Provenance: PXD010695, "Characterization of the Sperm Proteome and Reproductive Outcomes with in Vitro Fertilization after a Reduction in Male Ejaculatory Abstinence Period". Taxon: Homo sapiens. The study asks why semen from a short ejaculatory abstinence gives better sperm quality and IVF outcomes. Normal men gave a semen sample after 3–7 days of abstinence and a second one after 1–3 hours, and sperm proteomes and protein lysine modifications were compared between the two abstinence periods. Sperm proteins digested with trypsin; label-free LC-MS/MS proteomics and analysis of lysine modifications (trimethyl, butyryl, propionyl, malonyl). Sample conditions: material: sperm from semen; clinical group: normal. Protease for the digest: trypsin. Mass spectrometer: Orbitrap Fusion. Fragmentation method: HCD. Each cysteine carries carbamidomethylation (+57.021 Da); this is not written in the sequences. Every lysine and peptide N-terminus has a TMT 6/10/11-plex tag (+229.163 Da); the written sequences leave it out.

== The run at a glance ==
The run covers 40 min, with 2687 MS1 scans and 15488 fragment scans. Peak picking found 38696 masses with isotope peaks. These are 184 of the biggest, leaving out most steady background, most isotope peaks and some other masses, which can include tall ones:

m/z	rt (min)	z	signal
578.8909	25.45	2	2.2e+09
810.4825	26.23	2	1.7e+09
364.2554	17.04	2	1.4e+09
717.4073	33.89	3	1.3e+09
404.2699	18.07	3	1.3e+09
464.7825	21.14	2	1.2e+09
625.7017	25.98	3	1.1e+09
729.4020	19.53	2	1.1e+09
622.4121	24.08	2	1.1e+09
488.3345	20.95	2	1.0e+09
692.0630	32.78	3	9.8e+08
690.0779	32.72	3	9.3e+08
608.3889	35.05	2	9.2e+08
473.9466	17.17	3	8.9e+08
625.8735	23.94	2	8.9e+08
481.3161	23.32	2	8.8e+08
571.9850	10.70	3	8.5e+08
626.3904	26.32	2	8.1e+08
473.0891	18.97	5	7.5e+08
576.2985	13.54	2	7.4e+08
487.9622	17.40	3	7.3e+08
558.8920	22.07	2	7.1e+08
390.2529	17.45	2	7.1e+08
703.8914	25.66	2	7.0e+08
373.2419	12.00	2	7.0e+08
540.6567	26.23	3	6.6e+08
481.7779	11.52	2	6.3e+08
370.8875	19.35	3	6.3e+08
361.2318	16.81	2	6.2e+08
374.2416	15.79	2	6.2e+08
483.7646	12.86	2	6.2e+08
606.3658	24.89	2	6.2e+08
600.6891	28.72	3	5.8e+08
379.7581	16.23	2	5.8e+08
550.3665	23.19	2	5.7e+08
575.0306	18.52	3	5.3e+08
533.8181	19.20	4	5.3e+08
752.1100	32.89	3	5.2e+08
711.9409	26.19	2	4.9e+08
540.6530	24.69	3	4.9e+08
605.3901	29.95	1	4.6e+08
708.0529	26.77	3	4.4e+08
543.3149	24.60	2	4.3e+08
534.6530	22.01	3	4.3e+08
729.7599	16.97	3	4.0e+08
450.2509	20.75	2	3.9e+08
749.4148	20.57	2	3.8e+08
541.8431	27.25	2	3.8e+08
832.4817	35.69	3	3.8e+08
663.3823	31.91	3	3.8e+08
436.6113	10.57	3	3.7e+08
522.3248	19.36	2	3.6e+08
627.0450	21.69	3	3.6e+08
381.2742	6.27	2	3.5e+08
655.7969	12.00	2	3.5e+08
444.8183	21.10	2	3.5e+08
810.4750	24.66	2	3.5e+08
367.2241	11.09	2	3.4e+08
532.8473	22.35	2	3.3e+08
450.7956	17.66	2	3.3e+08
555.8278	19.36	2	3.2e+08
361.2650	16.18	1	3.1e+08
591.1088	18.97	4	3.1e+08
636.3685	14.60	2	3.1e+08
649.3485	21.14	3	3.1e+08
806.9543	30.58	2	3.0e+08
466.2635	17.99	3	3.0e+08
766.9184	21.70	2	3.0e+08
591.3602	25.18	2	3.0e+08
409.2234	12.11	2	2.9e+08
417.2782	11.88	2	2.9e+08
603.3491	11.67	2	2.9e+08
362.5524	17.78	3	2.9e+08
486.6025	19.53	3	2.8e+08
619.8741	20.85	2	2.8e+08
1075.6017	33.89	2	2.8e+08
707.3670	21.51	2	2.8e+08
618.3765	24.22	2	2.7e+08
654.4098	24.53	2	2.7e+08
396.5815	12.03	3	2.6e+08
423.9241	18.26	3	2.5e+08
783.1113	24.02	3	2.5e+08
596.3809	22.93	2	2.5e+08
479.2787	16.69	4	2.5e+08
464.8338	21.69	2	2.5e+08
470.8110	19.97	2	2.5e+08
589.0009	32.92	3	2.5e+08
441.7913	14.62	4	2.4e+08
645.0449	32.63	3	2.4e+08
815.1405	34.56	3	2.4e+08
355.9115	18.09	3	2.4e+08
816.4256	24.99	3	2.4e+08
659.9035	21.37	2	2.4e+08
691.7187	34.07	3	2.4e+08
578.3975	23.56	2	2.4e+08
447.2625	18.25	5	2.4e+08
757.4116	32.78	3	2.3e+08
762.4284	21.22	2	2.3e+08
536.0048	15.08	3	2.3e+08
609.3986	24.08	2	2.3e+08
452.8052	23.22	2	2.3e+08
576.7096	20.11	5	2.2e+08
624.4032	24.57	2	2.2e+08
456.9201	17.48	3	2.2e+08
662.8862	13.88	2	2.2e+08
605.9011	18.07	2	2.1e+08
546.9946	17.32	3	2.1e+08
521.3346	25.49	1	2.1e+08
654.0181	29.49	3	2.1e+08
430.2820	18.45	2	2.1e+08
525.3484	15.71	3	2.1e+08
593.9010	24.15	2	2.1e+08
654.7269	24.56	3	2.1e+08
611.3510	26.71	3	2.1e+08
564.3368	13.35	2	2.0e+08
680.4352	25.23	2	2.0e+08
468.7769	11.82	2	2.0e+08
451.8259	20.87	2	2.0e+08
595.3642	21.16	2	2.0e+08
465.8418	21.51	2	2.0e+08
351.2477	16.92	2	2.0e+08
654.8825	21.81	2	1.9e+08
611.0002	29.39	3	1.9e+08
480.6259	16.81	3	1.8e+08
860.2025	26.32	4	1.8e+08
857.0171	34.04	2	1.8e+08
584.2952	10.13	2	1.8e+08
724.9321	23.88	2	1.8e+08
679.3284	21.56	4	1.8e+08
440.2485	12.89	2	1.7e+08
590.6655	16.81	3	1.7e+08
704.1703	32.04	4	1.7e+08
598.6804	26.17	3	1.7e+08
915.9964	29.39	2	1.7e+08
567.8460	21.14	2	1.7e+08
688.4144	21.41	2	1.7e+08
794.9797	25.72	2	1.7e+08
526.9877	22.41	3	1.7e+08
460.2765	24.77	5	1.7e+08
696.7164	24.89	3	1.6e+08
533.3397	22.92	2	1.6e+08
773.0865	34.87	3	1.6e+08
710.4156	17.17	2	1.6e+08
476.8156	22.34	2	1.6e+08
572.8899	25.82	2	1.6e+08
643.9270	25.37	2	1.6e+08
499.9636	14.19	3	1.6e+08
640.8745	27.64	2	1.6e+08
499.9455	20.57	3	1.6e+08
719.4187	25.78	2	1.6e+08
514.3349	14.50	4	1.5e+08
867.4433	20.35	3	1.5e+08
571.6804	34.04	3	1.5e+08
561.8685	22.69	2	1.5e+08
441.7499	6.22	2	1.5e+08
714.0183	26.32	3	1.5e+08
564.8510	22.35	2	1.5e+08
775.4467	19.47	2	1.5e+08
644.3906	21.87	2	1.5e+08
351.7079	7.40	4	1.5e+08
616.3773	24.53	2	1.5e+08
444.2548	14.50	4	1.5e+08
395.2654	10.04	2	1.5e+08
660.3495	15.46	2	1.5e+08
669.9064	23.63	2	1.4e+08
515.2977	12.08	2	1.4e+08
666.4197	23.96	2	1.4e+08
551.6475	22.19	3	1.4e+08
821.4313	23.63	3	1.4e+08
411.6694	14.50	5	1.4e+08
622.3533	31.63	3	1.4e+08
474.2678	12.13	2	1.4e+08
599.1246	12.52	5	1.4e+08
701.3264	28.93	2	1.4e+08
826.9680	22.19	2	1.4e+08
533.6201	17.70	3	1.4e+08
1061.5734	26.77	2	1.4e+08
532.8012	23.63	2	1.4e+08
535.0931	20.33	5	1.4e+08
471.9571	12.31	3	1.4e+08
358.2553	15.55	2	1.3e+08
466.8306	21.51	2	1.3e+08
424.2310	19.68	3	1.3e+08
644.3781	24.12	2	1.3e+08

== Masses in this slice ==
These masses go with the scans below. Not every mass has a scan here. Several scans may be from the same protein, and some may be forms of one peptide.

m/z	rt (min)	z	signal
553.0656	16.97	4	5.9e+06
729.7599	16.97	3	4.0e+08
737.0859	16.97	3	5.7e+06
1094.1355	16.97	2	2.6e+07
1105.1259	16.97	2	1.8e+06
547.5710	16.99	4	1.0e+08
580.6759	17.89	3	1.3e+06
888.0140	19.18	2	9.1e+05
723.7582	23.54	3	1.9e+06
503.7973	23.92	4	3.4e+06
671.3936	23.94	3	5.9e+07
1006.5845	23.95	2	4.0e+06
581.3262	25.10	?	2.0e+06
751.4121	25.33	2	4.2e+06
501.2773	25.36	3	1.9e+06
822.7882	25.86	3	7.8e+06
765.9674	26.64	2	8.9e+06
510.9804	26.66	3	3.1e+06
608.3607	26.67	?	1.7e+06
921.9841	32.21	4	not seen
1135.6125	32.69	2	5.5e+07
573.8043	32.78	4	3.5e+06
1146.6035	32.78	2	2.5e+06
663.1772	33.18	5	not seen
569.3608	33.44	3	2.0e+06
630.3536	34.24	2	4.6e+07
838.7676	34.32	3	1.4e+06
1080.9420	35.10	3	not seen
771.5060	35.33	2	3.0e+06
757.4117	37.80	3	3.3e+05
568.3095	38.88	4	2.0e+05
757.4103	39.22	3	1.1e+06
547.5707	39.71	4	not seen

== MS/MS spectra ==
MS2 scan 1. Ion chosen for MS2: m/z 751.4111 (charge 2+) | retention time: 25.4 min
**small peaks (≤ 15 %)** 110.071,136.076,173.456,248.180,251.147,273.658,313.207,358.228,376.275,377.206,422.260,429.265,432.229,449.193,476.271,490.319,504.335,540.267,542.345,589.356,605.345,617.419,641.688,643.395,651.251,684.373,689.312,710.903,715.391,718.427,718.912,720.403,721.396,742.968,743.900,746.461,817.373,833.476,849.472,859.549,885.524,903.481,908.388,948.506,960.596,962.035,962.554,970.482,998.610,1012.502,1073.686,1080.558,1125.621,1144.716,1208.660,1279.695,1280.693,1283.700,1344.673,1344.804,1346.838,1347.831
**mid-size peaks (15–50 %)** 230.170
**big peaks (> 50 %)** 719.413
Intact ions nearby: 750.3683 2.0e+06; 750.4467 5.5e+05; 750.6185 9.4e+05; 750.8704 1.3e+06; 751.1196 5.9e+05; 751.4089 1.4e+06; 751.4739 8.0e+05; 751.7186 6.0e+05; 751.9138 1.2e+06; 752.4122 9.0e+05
What each peak is: 719.413 (precursor-CH4SO++), 230.170 (cleaved tag), 490.319 (y2), 948.506 (b6-CH4SO), 376.275 (y1), 849.472 (y5), 718.427 (y4), 605.345 (y3), 962.554 (y6), 1125.621 (y7), 589.356 (b3-CH4SO), 833.476 (b5-CH4SO), 476.271 (b2-CH4SO), 377.206 (b1), 1012.502 (b6), 540.267 (b2), 136.076 (imm. Y)
Leading candidate: M(ox)YLMLDNK [0.90]
Probably co-isolated: DSPCQLEALKLESCGVTSDNCR (4+), giving 432.229 (b2), 449.193 (y3), 651.251 (y5), 689.312 (b4), 817.373 (b5), 908.388 (y8)

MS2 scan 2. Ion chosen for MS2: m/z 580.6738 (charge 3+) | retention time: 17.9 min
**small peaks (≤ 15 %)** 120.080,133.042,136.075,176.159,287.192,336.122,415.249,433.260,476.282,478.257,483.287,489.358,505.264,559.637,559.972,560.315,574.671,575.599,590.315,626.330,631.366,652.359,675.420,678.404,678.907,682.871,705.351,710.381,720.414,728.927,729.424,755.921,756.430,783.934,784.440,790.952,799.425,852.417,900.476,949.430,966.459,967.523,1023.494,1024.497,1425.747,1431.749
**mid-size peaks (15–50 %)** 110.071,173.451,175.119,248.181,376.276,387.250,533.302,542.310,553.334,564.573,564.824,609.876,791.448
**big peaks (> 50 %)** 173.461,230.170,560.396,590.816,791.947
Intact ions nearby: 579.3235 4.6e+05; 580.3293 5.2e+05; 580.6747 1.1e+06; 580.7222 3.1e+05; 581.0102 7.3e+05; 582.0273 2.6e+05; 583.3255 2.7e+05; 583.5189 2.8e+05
What each peak is: 590.816 (b6++), 560.396 (y3), 230.170 (cleaved tag), 387.250 (b3++), 376.276 (y1), 533.302 (b5++), 489.358 (y2), 675.420 (y4), 967.523 (y6), 574.671 (precursor-H2O+++), 682.871 (b8++), 626.330 (b7++), 720.414 (y8++), 136.075 (imm. Y)
Leading candidate: AKDYEN(deam)AIK [0.90]

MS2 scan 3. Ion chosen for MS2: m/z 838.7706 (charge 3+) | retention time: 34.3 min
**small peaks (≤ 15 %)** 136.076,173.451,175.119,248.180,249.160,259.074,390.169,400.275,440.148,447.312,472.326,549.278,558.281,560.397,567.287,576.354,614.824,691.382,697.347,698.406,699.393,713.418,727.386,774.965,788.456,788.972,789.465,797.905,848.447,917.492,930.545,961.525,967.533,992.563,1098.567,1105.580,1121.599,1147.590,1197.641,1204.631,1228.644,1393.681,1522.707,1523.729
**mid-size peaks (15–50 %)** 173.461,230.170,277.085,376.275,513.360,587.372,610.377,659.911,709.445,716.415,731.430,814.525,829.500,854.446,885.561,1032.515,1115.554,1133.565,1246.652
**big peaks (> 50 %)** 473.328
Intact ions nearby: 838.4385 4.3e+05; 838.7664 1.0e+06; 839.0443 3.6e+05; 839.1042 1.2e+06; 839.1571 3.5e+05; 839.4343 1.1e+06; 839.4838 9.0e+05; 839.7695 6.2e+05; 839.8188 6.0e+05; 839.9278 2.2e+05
What each peak is: 473.328 (y2), 731.430 (b4), 716.415 (y4), 376.275 (y1), 1133.565 (b8), 587.372 (y3), 1246.652 (b9), 513.360 (b3), 829.500 (y5), 277.085 (M(ox)E internal), 230.170 (cleaved tag), 1032.515 (b7), 1115.554 (b8-H2O), 917.492 (b6), 992.563 (y6), 136.076 (imm. Y), 400.275 (b2), 1228.644 (b9-H2O), 1121.599 (y7), 440.148 (M(ox)EY internal), 698.406 (y4-H2O), 259.074 (M(ox)E-H2O internal), 788.456 (b5), 390.169 (LM(ox)E internal), 699.393 (y4-NH3), 1393.681 (b10), 713.418 (b4-H2O)
Leading candidate: GIIW(diox)GEDTLM(ox)EYLENPK [0.90]

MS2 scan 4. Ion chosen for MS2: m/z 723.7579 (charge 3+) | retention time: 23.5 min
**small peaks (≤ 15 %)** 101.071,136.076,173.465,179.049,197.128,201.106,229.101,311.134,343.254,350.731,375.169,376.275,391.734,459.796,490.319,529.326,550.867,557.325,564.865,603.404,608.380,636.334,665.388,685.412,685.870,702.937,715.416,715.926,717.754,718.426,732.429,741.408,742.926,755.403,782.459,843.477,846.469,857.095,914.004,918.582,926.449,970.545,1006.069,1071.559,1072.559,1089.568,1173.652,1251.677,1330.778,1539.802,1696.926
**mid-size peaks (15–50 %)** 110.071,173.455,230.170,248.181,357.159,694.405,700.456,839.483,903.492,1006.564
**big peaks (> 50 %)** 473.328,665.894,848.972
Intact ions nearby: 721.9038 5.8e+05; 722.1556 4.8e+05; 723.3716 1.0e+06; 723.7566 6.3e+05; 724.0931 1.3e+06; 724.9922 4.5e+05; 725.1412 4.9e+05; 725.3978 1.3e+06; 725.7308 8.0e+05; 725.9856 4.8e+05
What each peak is: 473.328 (y2), 665.894 (b8++), 848.972 (b12++), 230.170 (cleaved tag), 839.483 (y6), 694.405 (b9++), 376.275 (y1), 459.796 (b4++), 343.254 (b1), 717.754 (precursor-H2O+++), 742.926 (b10++), 391.734 (y5++), 608.380 (b7++), 685.412 (y4), 1330.778 (b8), 564.865 (b6++), 918.582 (b4), 1251.677 (y10), 782.459 (y5), 1696.926 (b12), 914.004 (y13++)
Leading candidate: LSMKPLSDGPPDPK [0.99]

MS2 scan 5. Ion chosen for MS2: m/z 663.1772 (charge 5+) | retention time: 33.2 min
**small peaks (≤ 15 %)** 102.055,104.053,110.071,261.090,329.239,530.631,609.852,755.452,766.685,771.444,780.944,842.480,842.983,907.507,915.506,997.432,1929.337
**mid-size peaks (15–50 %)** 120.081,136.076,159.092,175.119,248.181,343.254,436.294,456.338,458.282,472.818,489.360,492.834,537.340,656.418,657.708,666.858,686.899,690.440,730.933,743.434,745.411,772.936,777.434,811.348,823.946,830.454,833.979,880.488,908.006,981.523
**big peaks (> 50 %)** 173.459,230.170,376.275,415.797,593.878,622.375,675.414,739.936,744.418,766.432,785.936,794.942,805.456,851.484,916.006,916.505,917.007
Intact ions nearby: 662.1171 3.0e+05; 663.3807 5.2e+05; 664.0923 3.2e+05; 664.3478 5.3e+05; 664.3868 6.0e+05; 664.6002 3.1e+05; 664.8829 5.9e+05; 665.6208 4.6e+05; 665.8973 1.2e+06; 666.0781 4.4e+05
What each peak is: 376.275 (y1), 744.418 (b9++), 794.942 (b10++), 593.878 (b6++), 917.007 (b12++), 675.414 (y7++), 785.936 (b10-H2O++), 805.456 (y9++), 230.170 (cleaved tag), 739.936 (y8++), 415.797 (y3++), 851.484 (b11++), 537.340 (y5++), 492.834 (b5++), 136.076 (imm. Y), 686.899 (b8++), 472.818 (y4++), 981.523 (b13++), 908.006 (b12-H2O++), 159.092 (imm. W), 730.933 (y8-H2O++), 436.294 (b4++), 104.053 (imm. M), 261.090 (ME internal), 842.983 (b11-H2O++ 13C), 102.055 (imm. E), 842.480 (b11-H2O++)
Leading candidate: NKGIIW(ox)GEDTLMEYLENPKK via the M+1 peak [0.98]

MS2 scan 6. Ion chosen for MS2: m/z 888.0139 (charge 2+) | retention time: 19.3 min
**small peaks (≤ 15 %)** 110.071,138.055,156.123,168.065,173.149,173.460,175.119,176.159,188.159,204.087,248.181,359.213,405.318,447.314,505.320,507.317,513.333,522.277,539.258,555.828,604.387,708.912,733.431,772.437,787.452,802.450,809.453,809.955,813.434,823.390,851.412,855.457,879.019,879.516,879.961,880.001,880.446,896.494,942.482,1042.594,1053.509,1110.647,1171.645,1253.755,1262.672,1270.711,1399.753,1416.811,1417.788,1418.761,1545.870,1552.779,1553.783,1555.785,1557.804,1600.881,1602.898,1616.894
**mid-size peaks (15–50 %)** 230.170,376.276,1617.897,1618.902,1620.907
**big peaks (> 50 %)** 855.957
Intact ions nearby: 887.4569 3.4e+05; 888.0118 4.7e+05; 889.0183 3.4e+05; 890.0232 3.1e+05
What each peak is: 230.170 (cleaved tag), 376.276 (y1), 1171.645 (b5), 708.912 (y7++), 896.494 (y5), 1399.753 (b7), 505.320 (y2), 1270.711 (b6), 359.213 (b1), 604.387 (y3), 1042.594 (b4), 1416.811 (y7), 733.431 (y4), 522.277 (b2), 1253.755 (y6)
Leading candidate: EYKYEVEK [0.99]

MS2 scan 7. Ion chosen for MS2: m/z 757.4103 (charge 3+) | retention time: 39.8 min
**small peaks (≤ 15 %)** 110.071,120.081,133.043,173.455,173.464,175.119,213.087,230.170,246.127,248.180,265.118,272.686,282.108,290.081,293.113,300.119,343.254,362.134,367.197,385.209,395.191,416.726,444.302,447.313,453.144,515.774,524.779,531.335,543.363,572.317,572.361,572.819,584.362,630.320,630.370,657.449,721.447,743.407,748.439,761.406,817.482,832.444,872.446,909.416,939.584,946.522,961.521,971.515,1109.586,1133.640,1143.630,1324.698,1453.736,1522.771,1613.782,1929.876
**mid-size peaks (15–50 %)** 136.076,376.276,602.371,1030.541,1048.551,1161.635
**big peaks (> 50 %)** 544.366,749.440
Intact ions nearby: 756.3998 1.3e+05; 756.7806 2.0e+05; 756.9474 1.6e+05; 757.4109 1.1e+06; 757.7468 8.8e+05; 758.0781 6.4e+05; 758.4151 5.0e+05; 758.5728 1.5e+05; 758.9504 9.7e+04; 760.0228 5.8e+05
What each peak is: 544.366 (y3), 749.440 (b5), 1161.635 (b9), 376.276 (y1), 136.076 (imm. Y), 1048.551 (b8), 602.371 (b4), 1030.541 (b8-H2O), 272.686 (y3++), 447.313 (y2), 282.108 (PDS-H2O internal), 817.482 (y5), 657.449 (y4), 961.521 (b7), 946.522 (y6), 230.170 (cleaved tag), 213.087 (PD internal), 300.119 (PDS internal), 293.113 (YE internal), 1453.736 (b11), 1109.586 (y7), 721.447 (a5), 1143.630 (b9-H2O), 120.081 (imm. F), 1324.698 (b10), 133.043 (imm. C(cam)), 453.144 (YEC internal), 531.335 (b3), 1133.640 (a9), 1613.782 (b12), 343.254 (b1), 444.302 (b2), 265.118 (YE-CO internal), 584.362 (b4-H2O), 290.081 (EC internal)
Leading candidate: LTSAFPDSLYECLPAK [0.99]

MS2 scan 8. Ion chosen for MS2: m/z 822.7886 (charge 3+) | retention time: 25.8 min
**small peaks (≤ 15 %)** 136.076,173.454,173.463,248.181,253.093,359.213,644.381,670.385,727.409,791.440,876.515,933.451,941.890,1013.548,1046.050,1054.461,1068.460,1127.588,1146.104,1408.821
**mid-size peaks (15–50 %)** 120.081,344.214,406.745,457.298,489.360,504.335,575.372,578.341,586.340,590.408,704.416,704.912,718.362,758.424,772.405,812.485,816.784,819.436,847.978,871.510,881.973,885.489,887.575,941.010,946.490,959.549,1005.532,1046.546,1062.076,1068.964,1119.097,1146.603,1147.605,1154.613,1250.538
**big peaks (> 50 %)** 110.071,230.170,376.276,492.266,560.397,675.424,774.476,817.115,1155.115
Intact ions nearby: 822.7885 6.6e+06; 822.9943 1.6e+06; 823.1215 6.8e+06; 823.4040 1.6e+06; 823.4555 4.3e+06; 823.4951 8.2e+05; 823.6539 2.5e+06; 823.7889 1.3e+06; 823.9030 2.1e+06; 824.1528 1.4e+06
What each peak is: 230.170 (cleaved tag), 376.276 (y1), 817.115 (precursor-NH3+++), 704.416 (y4), 586.340 (b3), 881.973 (b11++), 772.405 (b5), 344.214 (b1), 819.436 (y5), 941.010 (y12++), 1005.532 (y13++), 946.490 (b12++), 816.784 (precursor-H2O+++), 575.372 (y3), 457.298 (b2), 885.489 (b6), 847.978 (y10++), 504.335 (y2), 1046.546 (b14++ 13C), 1062.076 (y14++), 1013.548 (b7), 670.385 (y7++), 727.409 (y8++), 136.076 (imm. Y), 791.440 (y9++), 1046.050 (b14++), 1127.588 (b8)
Leading candidate: NLEGEIQNYKDEAQK [0.99]

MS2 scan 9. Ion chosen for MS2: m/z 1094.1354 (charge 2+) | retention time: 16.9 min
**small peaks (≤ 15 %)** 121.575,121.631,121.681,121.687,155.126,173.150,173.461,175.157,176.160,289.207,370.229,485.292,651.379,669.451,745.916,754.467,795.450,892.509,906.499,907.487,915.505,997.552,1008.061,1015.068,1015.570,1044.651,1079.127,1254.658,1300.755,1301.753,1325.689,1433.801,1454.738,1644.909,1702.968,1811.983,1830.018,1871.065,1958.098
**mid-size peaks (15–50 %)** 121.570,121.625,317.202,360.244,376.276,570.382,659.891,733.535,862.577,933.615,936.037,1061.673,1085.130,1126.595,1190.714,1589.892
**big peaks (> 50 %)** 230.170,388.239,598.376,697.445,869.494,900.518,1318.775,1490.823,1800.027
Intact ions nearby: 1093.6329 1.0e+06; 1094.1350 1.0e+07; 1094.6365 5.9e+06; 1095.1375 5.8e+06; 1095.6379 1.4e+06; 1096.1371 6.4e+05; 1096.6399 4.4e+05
What each peak is: 388.239 (b2), 230.170 (cleaved tag), 900.518 (y12++), 1490.823 (y9), 869.494 (b7), 1318.775 (y7), 598.376 (b4), 697.445 (b5), 1800.027 (y12), 1085.130 (precursor-H2O++), 317.202 (b1), 733.535 (y2), 360.244 (a2), 1589.892 (y10), 933.615 (y4), 570.382 (a4), 659.891 (y7++), 936.037 (y13++), 1061.673 (y5), 376.276 (y1), 862.577 (y3), 1126.595 (b9), 1190.714 (y6), 795.450 (y10++), 669.451 (a5), 906.499 (b13++), 1454.738 (b12), 1301.753 (y7-NH3), 289.207 (a1), 1433.801 (y8), 745.916 (y9++), 754.467 (b6), 485.292 (b3), 1254.658 (b10), 1871.065 (y13), 997.552 (b8), 1325.689 (b11), 370.229 (b2-H2O), 1811.983 (b13), 1702.968 (y11), 1044.651 (y5-NH3), 651.379 (y7-NH3++), 1300.755 (y7-H2O)
Leading candidate: SAPIVGDQEQAEKK [0.99]

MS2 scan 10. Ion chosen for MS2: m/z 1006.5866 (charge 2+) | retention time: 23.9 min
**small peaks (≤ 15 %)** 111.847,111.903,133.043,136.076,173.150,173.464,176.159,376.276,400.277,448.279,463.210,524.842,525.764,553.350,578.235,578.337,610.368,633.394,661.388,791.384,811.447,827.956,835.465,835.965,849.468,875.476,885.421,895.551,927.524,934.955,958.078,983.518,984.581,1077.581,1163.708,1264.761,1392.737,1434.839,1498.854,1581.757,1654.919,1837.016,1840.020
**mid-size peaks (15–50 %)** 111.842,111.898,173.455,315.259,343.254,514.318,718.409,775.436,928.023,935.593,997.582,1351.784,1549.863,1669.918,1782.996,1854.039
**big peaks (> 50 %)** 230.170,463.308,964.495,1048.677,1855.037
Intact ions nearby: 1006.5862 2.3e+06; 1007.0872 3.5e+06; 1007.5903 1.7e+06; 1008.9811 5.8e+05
What each peak is: 463.308 (y2), 230.170 (cleaved tag), 964.495 (b7), 1048.677 (y5), 1549.863 (b10), 997.582 (precursor-H2O++), 775.436 (b10++), 1669.918 (y11), 343.254 (b1), 1351.784 (y8), 315.259 (a1), 514.318 (b3), 935.593 (y4), 376.276 (y1), 1498.854 (y9), 1163.708 (y6), 835.965 (y11++ 13C), 1077.581 (b8), 578.337 (y3), 633.394 (a4), 400.277 (b2), 1264.761 (y7), 661.388 (b4), 835.465 (y11++), 1434.839 (b9), 849.468 (b6)
Leading candidate: IGNFSTDIKDSK [0.99]

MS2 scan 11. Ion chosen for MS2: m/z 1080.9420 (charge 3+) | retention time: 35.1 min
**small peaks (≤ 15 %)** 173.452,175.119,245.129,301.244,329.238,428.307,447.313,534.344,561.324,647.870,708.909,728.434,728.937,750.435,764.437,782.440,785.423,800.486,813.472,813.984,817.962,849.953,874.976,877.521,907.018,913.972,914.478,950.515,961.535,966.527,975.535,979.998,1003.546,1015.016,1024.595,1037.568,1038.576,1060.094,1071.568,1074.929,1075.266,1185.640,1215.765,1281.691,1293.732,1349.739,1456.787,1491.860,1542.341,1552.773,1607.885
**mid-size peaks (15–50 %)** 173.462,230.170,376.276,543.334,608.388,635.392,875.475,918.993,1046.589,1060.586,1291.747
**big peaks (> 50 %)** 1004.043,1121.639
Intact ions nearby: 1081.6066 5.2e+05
What each peak is: 1121.639 (y8), 1004.043 (b15++), 1060.586 (b16++), 875.475 (b12++), 230.170 (cleaved tag), 376.276 (y1), 635.392 (y4), 1291.747 (y10), 918.993 (b13++), 543.334 (b3), 975.535 (b14++), 708.909 (b9++), 1491.860 (y12), 877.521 (y6), 1075.266 (precursor-NH3+++), 966.527 (b14-H2O++), 764.437 (y5), 534.344 (y3), 329.238 (b1), 782.440 (b10++), 447.313 (y2), 817.962 (b11++), 1024.595 (y7), 245.129 (PF internal), 1456.787 (y23++), 561.324 (y8++), 428.307 (b2), 1349.739 (y21++), 1074.929 (precursor-H2O+++), 301.244 (a1)
Leading candidate: VVDNTTAKEFADSLGIPFLETSAK [0.99]

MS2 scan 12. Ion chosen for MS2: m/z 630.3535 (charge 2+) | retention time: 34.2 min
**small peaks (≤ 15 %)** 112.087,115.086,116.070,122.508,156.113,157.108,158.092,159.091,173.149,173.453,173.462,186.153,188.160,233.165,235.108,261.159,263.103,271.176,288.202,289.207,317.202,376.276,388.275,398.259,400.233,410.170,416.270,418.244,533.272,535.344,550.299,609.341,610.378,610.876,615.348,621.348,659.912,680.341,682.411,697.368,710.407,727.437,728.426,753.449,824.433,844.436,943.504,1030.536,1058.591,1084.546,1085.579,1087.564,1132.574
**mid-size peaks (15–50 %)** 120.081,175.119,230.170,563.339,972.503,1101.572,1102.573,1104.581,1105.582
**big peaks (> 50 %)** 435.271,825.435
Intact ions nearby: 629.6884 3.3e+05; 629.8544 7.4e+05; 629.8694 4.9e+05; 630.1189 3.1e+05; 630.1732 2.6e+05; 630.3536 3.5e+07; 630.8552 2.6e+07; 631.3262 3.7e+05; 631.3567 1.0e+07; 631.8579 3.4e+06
What each peak is: 825.435 (b5), 435.271 (y3), 175.119 (y1), 972.503 (b6), 120.081 (imm. F), 563.339 (b3), 230.170 (cleaved tag), 416.270 (b2), 317.202 (b1), 844.436 (y6), 943.504 (y7), 1085.579 (b7), 271.176 (y2-NH3), 710.407 (b4), 621.348 (precursor-H2O++), 697.368 (y5), 388.275 (a2), 263.103 (FN(deam) internal), 158.092 (y1-NH3), 289.207 (a1), 410.170 (FFN(deam) internal), 418.244 (y3-NH3), 233.165 (FI-CO internal), 288.202 (y2), 535.344 (a3), 261.159 (FI internal), 550.299 (y4), 533.272 (y4-NH3), 112.087 (imm. R-NH3), 682.411 (a4), 398.259 (b2-H2O), 680.341 (y5-NH3), 235.108 (FN(deam)-CO internal), 157.108 (y1-H2O)
Leading candidate: SVFFN(deam)FIR [0.99]

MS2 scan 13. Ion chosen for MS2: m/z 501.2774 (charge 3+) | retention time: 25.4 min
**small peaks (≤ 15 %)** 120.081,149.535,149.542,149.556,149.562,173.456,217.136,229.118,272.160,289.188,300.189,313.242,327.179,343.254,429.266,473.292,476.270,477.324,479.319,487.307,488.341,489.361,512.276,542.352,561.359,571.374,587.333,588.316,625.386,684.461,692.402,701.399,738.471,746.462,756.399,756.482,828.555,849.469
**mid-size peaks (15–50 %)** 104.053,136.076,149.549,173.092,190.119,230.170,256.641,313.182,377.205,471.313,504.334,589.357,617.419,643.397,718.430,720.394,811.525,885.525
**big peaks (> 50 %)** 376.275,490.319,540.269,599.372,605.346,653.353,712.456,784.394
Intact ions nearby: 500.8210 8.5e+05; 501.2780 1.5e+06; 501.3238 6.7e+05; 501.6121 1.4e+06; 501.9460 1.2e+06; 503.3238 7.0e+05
The same neutral mass as scan 1, at another charge and at about the same time. Shared peaks include that scan's b1, b2, y1, y2, y3, y4 and y5.
What each peak is: 605.346 (y3), 653.353 (b3), 540.269 (b2), 490.319 (y2), 376.275 (y1), 784.394 (b4), 230.170 (cleaved tag), 718.430 (y4), 589.357 (b3-CH4SO), 377.205 (b1), 720.394 (b4-CH4SO), 104.053 (imm. M), 136.076 (imm. Y), 588.316 (y3-NH3), 476.270 (b2-CH4SO), 849.469 (y5), 473.292 (y2-NH3), 512.276 (a2), 229.118 (LD internal), 756.399 (a4), 587.333 (y3-H2O), 701.399 (y4-NH3)
Leading candidate: M(ox)YLMLDNK [0.99]

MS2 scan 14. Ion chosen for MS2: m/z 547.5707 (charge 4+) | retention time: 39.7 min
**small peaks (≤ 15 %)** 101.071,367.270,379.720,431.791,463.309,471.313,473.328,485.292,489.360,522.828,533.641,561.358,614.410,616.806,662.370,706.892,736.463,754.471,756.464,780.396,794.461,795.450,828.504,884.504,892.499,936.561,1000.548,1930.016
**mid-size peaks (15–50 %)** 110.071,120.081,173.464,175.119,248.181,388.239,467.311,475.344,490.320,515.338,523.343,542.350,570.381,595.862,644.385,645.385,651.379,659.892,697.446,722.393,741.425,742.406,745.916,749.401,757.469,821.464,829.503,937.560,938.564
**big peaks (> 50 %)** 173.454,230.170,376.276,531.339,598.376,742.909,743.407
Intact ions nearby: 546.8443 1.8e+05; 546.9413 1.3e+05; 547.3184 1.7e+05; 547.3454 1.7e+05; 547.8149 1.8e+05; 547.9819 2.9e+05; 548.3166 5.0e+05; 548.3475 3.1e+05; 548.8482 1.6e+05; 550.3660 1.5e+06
Same neutral mass as scan 9, at another charge, but 23 min later. Recurring here: scan 9's b3, b4, b5, b6, y1, y7++, y9++ and y10++.
What each peak is: 376.276 (y1), 598.376 (b4), 230.170 (cleaved tag), 531.339 (y5++), 388.239 (b2), 745.916 (y9++), 595.862 (y6++), 697.446 (b5), 570.381 (a4), 467.311 (y4++), 659.892 (y7++), 651.379 (y7-NH3++), 522.828 (y5-NH3++), 367.270 (y2++), 485.292 (b3), 795.450 (y10++), 754.471 (b6), 101.071 (imm. Q), 431.791 (y3++), 736.463 (b6-H2O)
Leading candidate: SAPIVGDQEQAEKK [0.99]

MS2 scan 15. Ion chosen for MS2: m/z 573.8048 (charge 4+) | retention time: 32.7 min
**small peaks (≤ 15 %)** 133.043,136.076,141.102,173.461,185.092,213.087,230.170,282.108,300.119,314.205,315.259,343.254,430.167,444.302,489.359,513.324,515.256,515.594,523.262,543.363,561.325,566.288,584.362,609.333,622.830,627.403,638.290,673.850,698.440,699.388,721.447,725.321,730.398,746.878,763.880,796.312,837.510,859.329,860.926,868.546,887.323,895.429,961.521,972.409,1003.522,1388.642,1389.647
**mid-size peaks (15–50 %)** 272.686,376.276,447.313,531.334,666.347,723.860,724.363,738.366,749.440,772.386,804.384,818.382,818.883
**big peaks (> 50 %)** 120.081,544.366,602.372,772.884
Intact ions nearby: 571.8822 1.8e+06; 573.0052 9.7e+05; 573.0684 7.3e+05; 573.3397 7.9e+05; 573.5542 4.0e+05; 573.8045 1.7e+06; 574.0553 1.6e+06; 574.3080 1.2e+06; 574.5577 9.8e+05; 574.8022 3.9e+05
Relative to scan 7, this peptide measures about 21.98 Da heavier. Recurring here: that scan's b3, b4, b5, b7, y1, y2, y3 and y3++.
What each peak is: 544.366 (y3), 602.372 (b4), 772.884 (y11++ 13C), 120.081 (imm. F), 772.386 (y11++), 749.440 (b5), 272.686 (y3++), 376.276 (y1), 447.313 (y2), 666.347 (y9++), 724.363 (y10++ 13C), 723.860 (y10++), 531.334 (b3), 230.170 (cleaved tag), 721.447 (a5), 566.288 (y7++), 136.076 (imm. Y), 213.087 (PD internal), 133.043 (imm. C(cam)), 513.324 (b3-H2O), 584.362 (b4-H2O), 622.830 (y8++), 343.254 (b1), 300.119 (PDS internal), 961.521 (b7), 444.302 (b2), 282.108 (PDS-H2O internal), 763.880 (y11-NH3++), 185.092 (PD-CO internal), 315.259 (a1)
Leading candidate: LTSAFPDSLYECLPAK plus a sodium ion in place of a proton (+21.982 Da), site not determined [0.90]

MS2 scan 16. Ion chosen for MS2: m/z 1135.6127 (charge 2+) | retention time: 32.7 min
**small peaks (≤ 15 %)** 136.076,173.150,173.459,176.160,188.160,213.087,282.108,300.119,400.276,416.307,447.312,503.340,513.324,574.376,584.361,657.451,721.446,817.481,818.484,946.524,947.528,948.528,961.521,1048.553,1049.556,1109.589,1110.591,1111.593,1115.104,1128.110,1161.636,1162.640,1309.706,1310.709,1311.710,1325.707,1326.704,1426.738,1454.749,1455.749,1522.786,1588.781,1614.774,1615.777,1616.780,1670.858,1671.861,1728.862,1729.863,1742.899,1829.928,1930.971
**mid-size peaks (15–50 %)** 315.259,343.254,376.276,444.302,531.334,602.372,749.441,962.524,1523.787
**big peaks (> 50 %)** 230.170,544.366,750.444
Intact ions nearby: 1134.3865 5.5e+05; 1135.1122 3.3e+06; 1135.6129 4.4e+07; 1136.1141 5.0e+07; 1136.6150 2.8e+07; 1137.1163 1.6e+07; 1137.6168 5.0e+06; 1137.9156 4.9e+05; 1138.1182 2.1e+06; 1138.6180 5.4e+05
Same neutral mass as scan 7, at another charge, but 7 min earlier. The peaks in common include scan 7's b9, y1, y2, y3, y4, y5, y6 and y7.
What each peak is: 544.366 (y3), 230.170 (cleaved tag), 602.372 (b4), 749.441 (b5), 376.276 (y1), 343.254 (b1), 531.334 (b3), 444.302 (b2), 315.259 (a1), 721.446 (a5), 961.521 (b7), 574.376 (a4), 657.451 (y4), 817.481 (y5), 584.361 (b4-H2O), 503.340 (a3), 946.524 (y6), 1161.636 (b9), 1048.553 (b8), 300.119 (PDS internal), 136.076 (imm. Y), 513.324 (b3-H2O), 1109.589 (y7), 447.312 (y2), 282.108 (PDS-H2O internal), 416.307 (a2), 213.087 (PD internal), 1309.706 (y9)
Leading candidate: LTSAFPDSLYECLPAK [0.99]

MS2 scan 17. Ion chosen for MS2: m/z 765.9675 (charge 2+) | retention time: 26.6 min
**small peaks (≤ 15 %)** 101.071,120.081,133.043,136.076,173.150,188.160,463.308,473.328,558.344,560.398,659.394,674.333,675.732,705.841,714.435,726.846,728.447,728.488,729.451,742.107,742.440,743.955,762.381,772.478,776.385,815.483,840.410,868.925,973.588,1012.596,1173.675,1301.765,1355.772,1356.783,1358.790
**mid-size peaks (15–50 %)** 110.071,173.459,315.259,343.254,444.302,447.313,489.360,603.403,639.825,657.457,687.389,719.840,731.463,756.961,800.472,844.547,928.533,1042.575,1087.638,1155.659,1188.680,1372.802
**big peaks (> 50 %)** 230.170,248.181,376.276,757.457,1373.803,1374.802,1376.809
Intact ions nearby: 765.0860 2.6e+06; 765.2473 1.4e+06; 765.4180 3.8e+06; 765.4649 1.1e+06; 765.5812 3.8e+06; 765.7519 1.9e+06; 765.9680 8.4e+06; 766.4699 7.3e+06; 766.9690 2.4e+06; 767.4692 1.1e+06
What each peak is: 230.170 (cleaved tag), 757.457 (precursor-NH3++), 376.276 (y1), 687.389 (b4), 343.254 (b1), 1188.680 (y8), 731.463 (y4), 844.547 (y5), 800.472 (b5), 603.403 (y3), 1042.575 (b7), 928.533 (b6), 756.961 (precursor-H2O++), 315.259 (a1), 489.360 (y2), 444.302 (b2), 1155.659 (b8), 1087.638 (y7), 659.394 (a4), 558.344 (b3), 973.588 (y6), 714.435 (y4-NH3), 101.071 (imm. Q), 772.478 (a5)
Leading candidate: LTNELQNLK [0.99]
Probably co-isolated: IISNASCTTNCLAPLAK (3+), giving 447.313 (y2), 560.398 (y3), 728.447 (b5), 728.488 (y5), 815.483 (b6)

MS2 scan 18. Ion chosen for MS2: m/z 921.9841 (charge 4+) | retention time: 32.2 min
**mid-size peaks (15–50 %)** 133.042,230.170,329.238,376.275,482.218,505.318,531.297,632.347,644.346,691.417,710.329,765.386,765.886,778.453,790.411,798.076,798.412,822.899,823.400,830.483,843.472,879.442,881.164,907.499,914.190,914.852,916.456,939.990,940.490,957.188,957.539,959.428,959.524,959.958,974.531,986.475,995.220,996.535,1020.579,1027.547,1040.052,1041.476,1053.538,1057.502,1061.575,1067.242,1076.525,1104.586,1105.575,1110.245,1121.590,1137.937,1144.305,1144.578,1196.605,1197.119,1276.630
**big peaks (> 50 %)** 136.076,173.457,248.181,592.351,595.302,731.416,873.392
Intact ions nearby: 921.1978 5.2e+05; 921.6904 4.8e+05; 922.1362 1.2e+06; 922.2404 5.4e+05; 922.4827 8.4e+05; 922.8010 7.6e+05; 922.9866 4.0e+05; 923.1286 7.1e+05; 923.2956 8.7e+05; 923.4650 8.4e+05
What each peak is: 592.351 (y3), 996.535 (b15++), 376.275 (y1), 230.170 (cleaved tag), 778.453 (y5), 940.490 (b14++ 13C), 907.499 (y6), 1020.579 (y7), 939.990 (b14++), 505.318 (y2), 790.411 (b6), 691.417 (y4), 1276.630 (b20++), 1196.605 (b19++), 1061.575 (b9), 1040.052 (b16++), 974.531 (b8), 133.042 (imm. C(cam))
Leading candidate: ASSDLSIASSEEDKLSQNACILESVSEK [0.99]

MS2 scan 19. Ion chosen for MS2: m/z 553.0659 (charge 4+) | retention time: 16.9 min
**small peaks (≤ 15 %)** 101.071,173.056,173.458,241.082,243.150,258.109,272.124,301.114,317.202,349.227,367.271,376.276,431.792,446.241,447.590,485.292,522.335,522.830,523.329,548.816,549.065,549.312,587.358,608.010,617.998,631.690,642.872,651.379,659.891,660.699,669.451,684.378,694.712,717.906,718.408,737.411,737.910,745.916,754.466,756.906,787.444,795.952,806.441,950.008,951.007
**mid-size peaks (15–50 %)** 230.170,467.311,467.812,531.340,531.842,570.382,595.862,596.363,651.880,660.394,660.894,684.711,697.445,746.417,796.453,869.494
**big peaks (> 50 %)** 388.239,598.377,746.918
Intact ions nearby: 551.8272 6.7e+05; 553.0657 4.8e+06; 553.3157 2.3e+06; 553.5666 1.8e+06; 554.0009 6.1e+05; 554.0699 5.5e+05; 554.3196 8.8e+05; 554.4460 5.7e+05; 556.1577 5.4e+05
Compared with scan 9, this peptide measures about 21.98 Da heavier. Recurring here: that scan's b1, b2, b3, b4, b5, b6, y1 and y7++. Moved by the same mass, divided by the ion's charge: scan 9's y9++ to 756.906, y10++ to 806.441.
What each peak is: 598.377 (b4), 388.239 (b2), 531.340 (y5++), 467.311 (y4++), 697.445 (b5), 595.862 (y6++), 660.894 (y7++ 13C2), 230.170 (cleaved tag), 660.394 (y7++ 13C), 570.382 (a4), 431.792 (y3++), 376.276 (y1), 651.379 (y7-NH3++), 367.271 (y2++), 659.891 (y7++), 523.329 (y5-NH3++ 13C), 522.830 (y5-NH3++), 485.292 (b3), 754.466 (b6), 317.202 (b1), 756.906 (y9++), 608.010 (y12+++), 101.071 (imm. Q), 806.441 (y10++), 631.690 (y13+++), 669.451 (a5), 522.335 (y5-H2O++)
Leading candidate: SAPIVGDQEQAEKK with a sodium ion in place of a proton (+21.982 Da); the site is not settled [0.90]

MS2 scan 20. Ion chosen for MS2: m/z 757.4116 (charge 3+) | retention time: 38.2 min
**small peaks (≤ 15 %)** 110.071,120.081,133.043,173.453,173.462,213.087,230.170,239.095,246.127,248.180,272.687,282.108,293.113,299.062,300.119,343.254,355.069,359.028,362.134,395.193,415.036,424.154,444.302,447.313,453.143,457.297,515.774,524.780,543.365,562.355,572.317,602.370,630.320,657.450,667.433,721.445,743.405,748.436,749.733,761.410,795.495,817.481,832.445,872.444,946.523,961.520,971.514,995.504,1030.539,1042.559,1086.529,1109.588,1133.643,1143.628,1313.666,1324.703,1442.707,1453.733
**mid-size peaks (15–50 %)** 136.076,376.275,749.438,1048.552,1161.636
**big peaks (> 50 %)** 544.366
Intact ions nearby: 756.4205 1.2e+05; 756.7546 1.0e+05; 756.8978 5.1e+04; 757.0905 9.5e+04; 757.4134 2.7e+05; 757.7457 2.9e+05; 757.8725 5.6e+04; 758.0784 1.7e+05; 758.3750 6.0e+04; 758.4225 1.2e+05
Same neutral mass as scan 16, in a different charge state, but 5 min later. Shared peaks include scan 16's b9, y1, y2, y3, y4, y5, y6 and y7.
What each peak is: 544.366 (y3), 749.438 (b5), 376.275 (y1), 136.076 (imm. Y), 1161.636 (b9), 1048.552 (b8), 272.687 (y3++), 447.313 (y2), 602.370 (b4), 657.450 (y4), 230.170 (cleaved tag), 1030.539 (b8-H2O), 817.481 (y5), 961.520 (b7), 282.108 (PDS-H2O internal), 946.523 (y6), 293.113 (YE internal), 300.119 (PDS internal), 213.087 (PD internal), 721.445 (a5), 1453.733 (b11), 1109.588 (y7), 120.081 (imm. F), 1143.628 (b9-H2O), 1133.643 (a9), 133.043 (imm. C(cam)), 343.254 (b1), 1324.703 (b10), 444.302 (b2), 453.143 (YEC internal)
Leading candidate: LTSAFPDSLYECLPAK [0.99]

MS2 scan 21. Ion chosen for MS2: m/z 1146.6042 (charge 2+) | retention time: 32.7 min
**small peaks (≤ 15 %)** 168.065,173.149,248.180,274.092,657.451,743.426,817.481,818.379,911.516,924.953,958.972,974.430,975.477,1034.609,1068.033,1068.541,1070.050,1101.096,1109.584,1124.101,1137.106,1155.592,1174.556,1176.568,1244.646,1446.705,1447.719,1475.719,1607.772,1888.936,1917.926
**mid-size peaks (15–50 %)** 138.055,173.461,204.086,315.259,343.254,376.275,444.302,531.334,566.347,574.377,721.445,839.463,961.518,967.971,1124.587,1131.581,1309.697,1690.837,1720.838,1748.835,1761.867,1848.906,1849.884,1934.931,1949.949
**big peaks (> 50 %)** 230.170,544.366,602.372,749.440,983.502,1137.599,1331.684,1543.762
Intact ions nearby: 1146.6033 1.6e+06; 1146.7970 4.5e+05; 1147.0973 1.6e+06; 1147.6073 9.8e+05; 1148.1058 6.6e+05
The same neutral mass as scan 15, in a different charge state and at about the same time. The peaks in common include that scan's b1, b2, b3, b4, b5, b7, y1 and y3.
What each peak is: 1543.762 (y11), 230.170 (cleaved tag), 1331.684 (y9), 749.440 (b5), 544.366 (y3), 602.372 (b4), 1137.599 (precursor-H2O++), 1949.949 (y15), 343.254 (b1), 961.518 (b7), 1690.837 (y12), 531.334 (b3), 376.275 (y1), 1720.838 (a13), 315.259 (a1), 444.302 (b2), 1848.906 (y14), 1761.867 (y13), 574.377 (a4), 721.445 (a5), 1748.835 (b13), 1475.719 (b11), 817.481 (y5), 1447.719 (a11), 657.451 (y4), 1446.705 (y10), 924.953 (y14++), 1244.646 (y8), 975.477 (y15++)
Leading candidate: LTSAFPDSLYECLPAK, carrying a sodium ion in place of a proton (+21.982 Da) at an undetermined site [0.90]

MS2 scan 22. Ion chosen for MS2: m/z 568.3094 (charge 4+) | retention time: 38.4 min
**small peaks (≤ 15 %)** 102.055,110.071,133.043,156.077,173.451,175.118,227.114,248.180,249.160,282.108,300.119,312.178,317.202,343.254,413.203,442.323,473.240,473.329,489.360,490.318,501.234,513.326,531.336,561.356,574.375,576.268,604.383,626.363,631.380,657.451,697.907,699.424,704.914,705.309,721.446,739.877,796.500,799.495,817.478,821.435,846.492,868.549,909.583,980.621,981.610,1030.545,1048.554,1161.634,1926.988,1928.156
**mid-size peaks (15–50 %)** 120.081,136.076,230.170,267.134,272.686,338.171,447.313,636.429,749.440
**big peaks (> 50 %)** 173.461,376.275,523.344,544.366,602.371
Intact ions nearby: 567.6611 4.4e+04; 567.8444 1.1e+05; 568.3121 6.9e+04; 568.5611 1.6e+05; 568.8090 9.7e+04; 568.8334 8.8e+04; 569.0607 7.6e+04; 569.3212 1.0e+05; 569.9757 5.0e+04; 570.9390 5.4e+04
The same neutral mass as scan 7, in a different charge state. Recurring here: that scan's b8, b9, y1, y2, y3, y3++, y4 and y5.
What each peak is: 544.366 (y3), 376.275 (y1), 602.371 (b4), 749.440 (b5), 120.081 (imm. F), 136.076 (imm. Y), 230.170 (cleaved tag), 272.686 (y3++), 447.313 (y2), 531.336 (b3), 133.043 (imm. C(cam)), 1048.554 (b8), 1161.634 (b9), 300.119 (PDS internal), 1030.545 (b8-H2O), 721.446 (a5), 574.375 (a4), 846.492 (b6), 657.451 (y4), 817.478 (y5), 282.108 (PDS-H2O internal), 705.309 (PDSLYE internal), 343.254 (b1), 576.268 (PDSLY internal), 513.326 (b3-H2O), 413.203 (PDSL internal), 102.055 (imm. E)
Leading candidate: LTSAFPDSLYECLPAK [0.99]

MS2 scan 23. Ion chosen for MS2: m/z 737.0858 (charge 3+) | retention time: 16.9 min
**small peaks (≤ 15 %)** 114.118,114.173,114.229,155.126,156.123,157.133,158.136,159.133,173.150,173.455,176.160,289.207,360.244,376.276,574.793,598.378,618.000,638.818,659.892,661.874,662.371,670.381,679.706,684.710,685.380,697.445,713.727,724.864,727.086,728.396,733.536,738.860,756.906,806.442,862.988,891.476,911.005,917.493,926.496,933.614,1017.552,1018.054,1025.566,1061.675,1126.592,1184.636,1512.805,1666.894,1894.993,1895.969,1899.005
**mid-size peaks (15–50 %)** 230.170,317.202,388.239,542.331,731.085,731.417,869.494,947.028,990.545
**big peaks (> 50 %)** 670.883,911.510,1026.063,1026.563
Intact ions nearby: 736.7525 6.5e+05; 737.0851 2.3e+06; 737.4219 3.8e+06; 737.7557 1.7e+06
The same neutral mass as scan 19, in a different charge state and at about the same time. A modification may sit on another residue here, which would move the fragments between the two sites. The peaks in common include that scan's b1, b2, b4, b5, y1, y9++ and y10++.
What each peak is: 670.883 (y7++), 911.510 (y12++), 230.170 (cleaved tag), 869.494 (b7), 731.417 (precursor-NH3+++), 388.239 (b2), 317.202 (b1), 731.085 (precursor-H2O+++), 947.028 (y13++), 733.536 (y2), 360.244 (a2), 756.906 (y9++), 598.378 (b4), 806.442 (y10++), 376.276 (y1), 697.445 (b5), 662.371 (y7-NH3++), 917.493 (b13++), 661.874 (y7-H2O++), 289.207 (a1), 862.988 (y11++), 1061.675 (y5), 728.396 (y8++), 1512.805 (y9), 933.614 (y4)
Leading candidate: SAPIVGDQEQAEKK with a sodium ion in place of a proton (+21.982 Da) (unlocalised) [0.90]

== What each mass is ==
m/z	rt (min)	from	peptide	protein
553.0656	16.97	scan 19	SAPIVGDQEQAEKK plus a sodium ion in place of a proton (+21.982 Da), site not determined	AKAP3
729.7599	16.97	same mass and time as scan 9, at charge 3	SAPIVGDQEQAEKK	AKAP3
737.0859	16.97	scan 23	SAPIVGDQEQAEKK with a sodium ion in place of a proton (+21.982 Da) (unlocalised)	AKAP3
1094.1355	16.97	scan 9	SAPIVGDQEQAEKK	AKAP3
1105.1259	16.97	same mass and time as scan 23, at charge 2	SAPIVGDQEQAEKK + a sodium ion in place of a proton (+21.982 Da) (site open)	AKAP3
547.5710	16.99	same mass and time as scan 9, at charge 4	SAPIVGDQEQAEKK	AKAP3
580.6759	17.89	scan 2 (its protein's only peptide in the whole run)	AKDYEN(deam)AIK	PPP5C (rests on one peptide)
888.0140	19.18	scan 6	EYKYEVEK	CFAP58
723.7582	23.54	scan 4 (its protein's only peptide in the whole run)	LSMKPLSDGPPDPK	ARFGEF1 (rests on one peptide)
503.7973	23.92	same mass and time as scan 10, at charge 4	IGNFSTDIKDSK	LCP1
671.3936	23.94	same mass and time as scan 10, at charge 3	IGNFSTDIKDSK	LCP1
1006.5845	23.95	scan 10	IGNFSTDIKDSK	LCP1
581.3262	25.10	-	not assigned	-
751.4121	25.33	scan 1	M(ox)YLMLDNK	STAT1
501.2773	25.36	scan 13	M(ox)YLMLDNK	STAT1
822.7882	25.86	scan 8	NLEGEIQNYKDEAQK	CFAP58
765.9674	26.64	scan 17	LTNELQNLK	CFAP58
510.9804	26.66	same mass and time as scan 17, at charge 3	LTNELQNLK	CFAP58
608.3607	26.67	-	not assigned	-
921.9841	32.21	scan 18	ASSDLSIASSEEDKLSQNACILESVSEK	SLK
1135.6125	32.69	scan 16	LTSAFPDSLYECLPAK	AKAP3
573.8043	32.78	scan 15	LTSAFPDSLYECLPAK + a sodium ion in place of a proton (+21.982 Da) (site open)	AKAP3
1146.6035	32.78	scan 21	LTSAFPDSLYECLPAK with a sodium ion in place of a proton (+21.982 Da); the site is not settled	AKAP3
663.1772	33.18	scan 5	NKGIIW(ox)GEDTLMEYLENPKK via the M+1 peak	CYCS
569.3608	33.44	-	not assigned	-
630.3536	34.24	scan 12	SVFFN(deam)FIR	AKAP3
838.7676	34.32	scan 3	GIIW(diox)GEDTLM(ox)EYLENPK	CYCS
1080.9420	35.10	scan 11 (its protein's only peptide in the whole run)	VVDNTTAKEFADSLGIPFLETSAK	RAB1B (or a close relative) (rests on one peptide)
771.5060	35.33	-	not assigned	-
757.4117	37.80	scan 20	LTSAFPDSLYECLPAK	AKAP3
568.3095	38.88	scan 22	LTSAFPDSLYECLPAK	AKAP3
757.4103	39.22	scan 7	LTSAFPDSLYECLPAK	AKAP3
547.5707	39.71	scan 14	SAPIVGDQEQAEKK	AKAP3

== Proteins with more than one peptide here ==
- Scans 3 and 5: 2 peptides of Cytochrome c (CYCS, P99999). These scans cover residues 55-74 of its 105 residues.
- Scans 6, 8 and 17: 3 peptides of Cilia- and flagella-associated protein 58 (CFAP58, Q5T655). These scans cover residues 416-430 and 807-823 of its 872 residues.
- Scans 7, 9, 12, 14, 15, 16, 19, 20, 21, 22 and 23: 3 peptides of A-kinase anchor protein 3 (AKAP3, O75969). These scans cover residues 575-588, 592-599 and 706-721 of its 853 residues.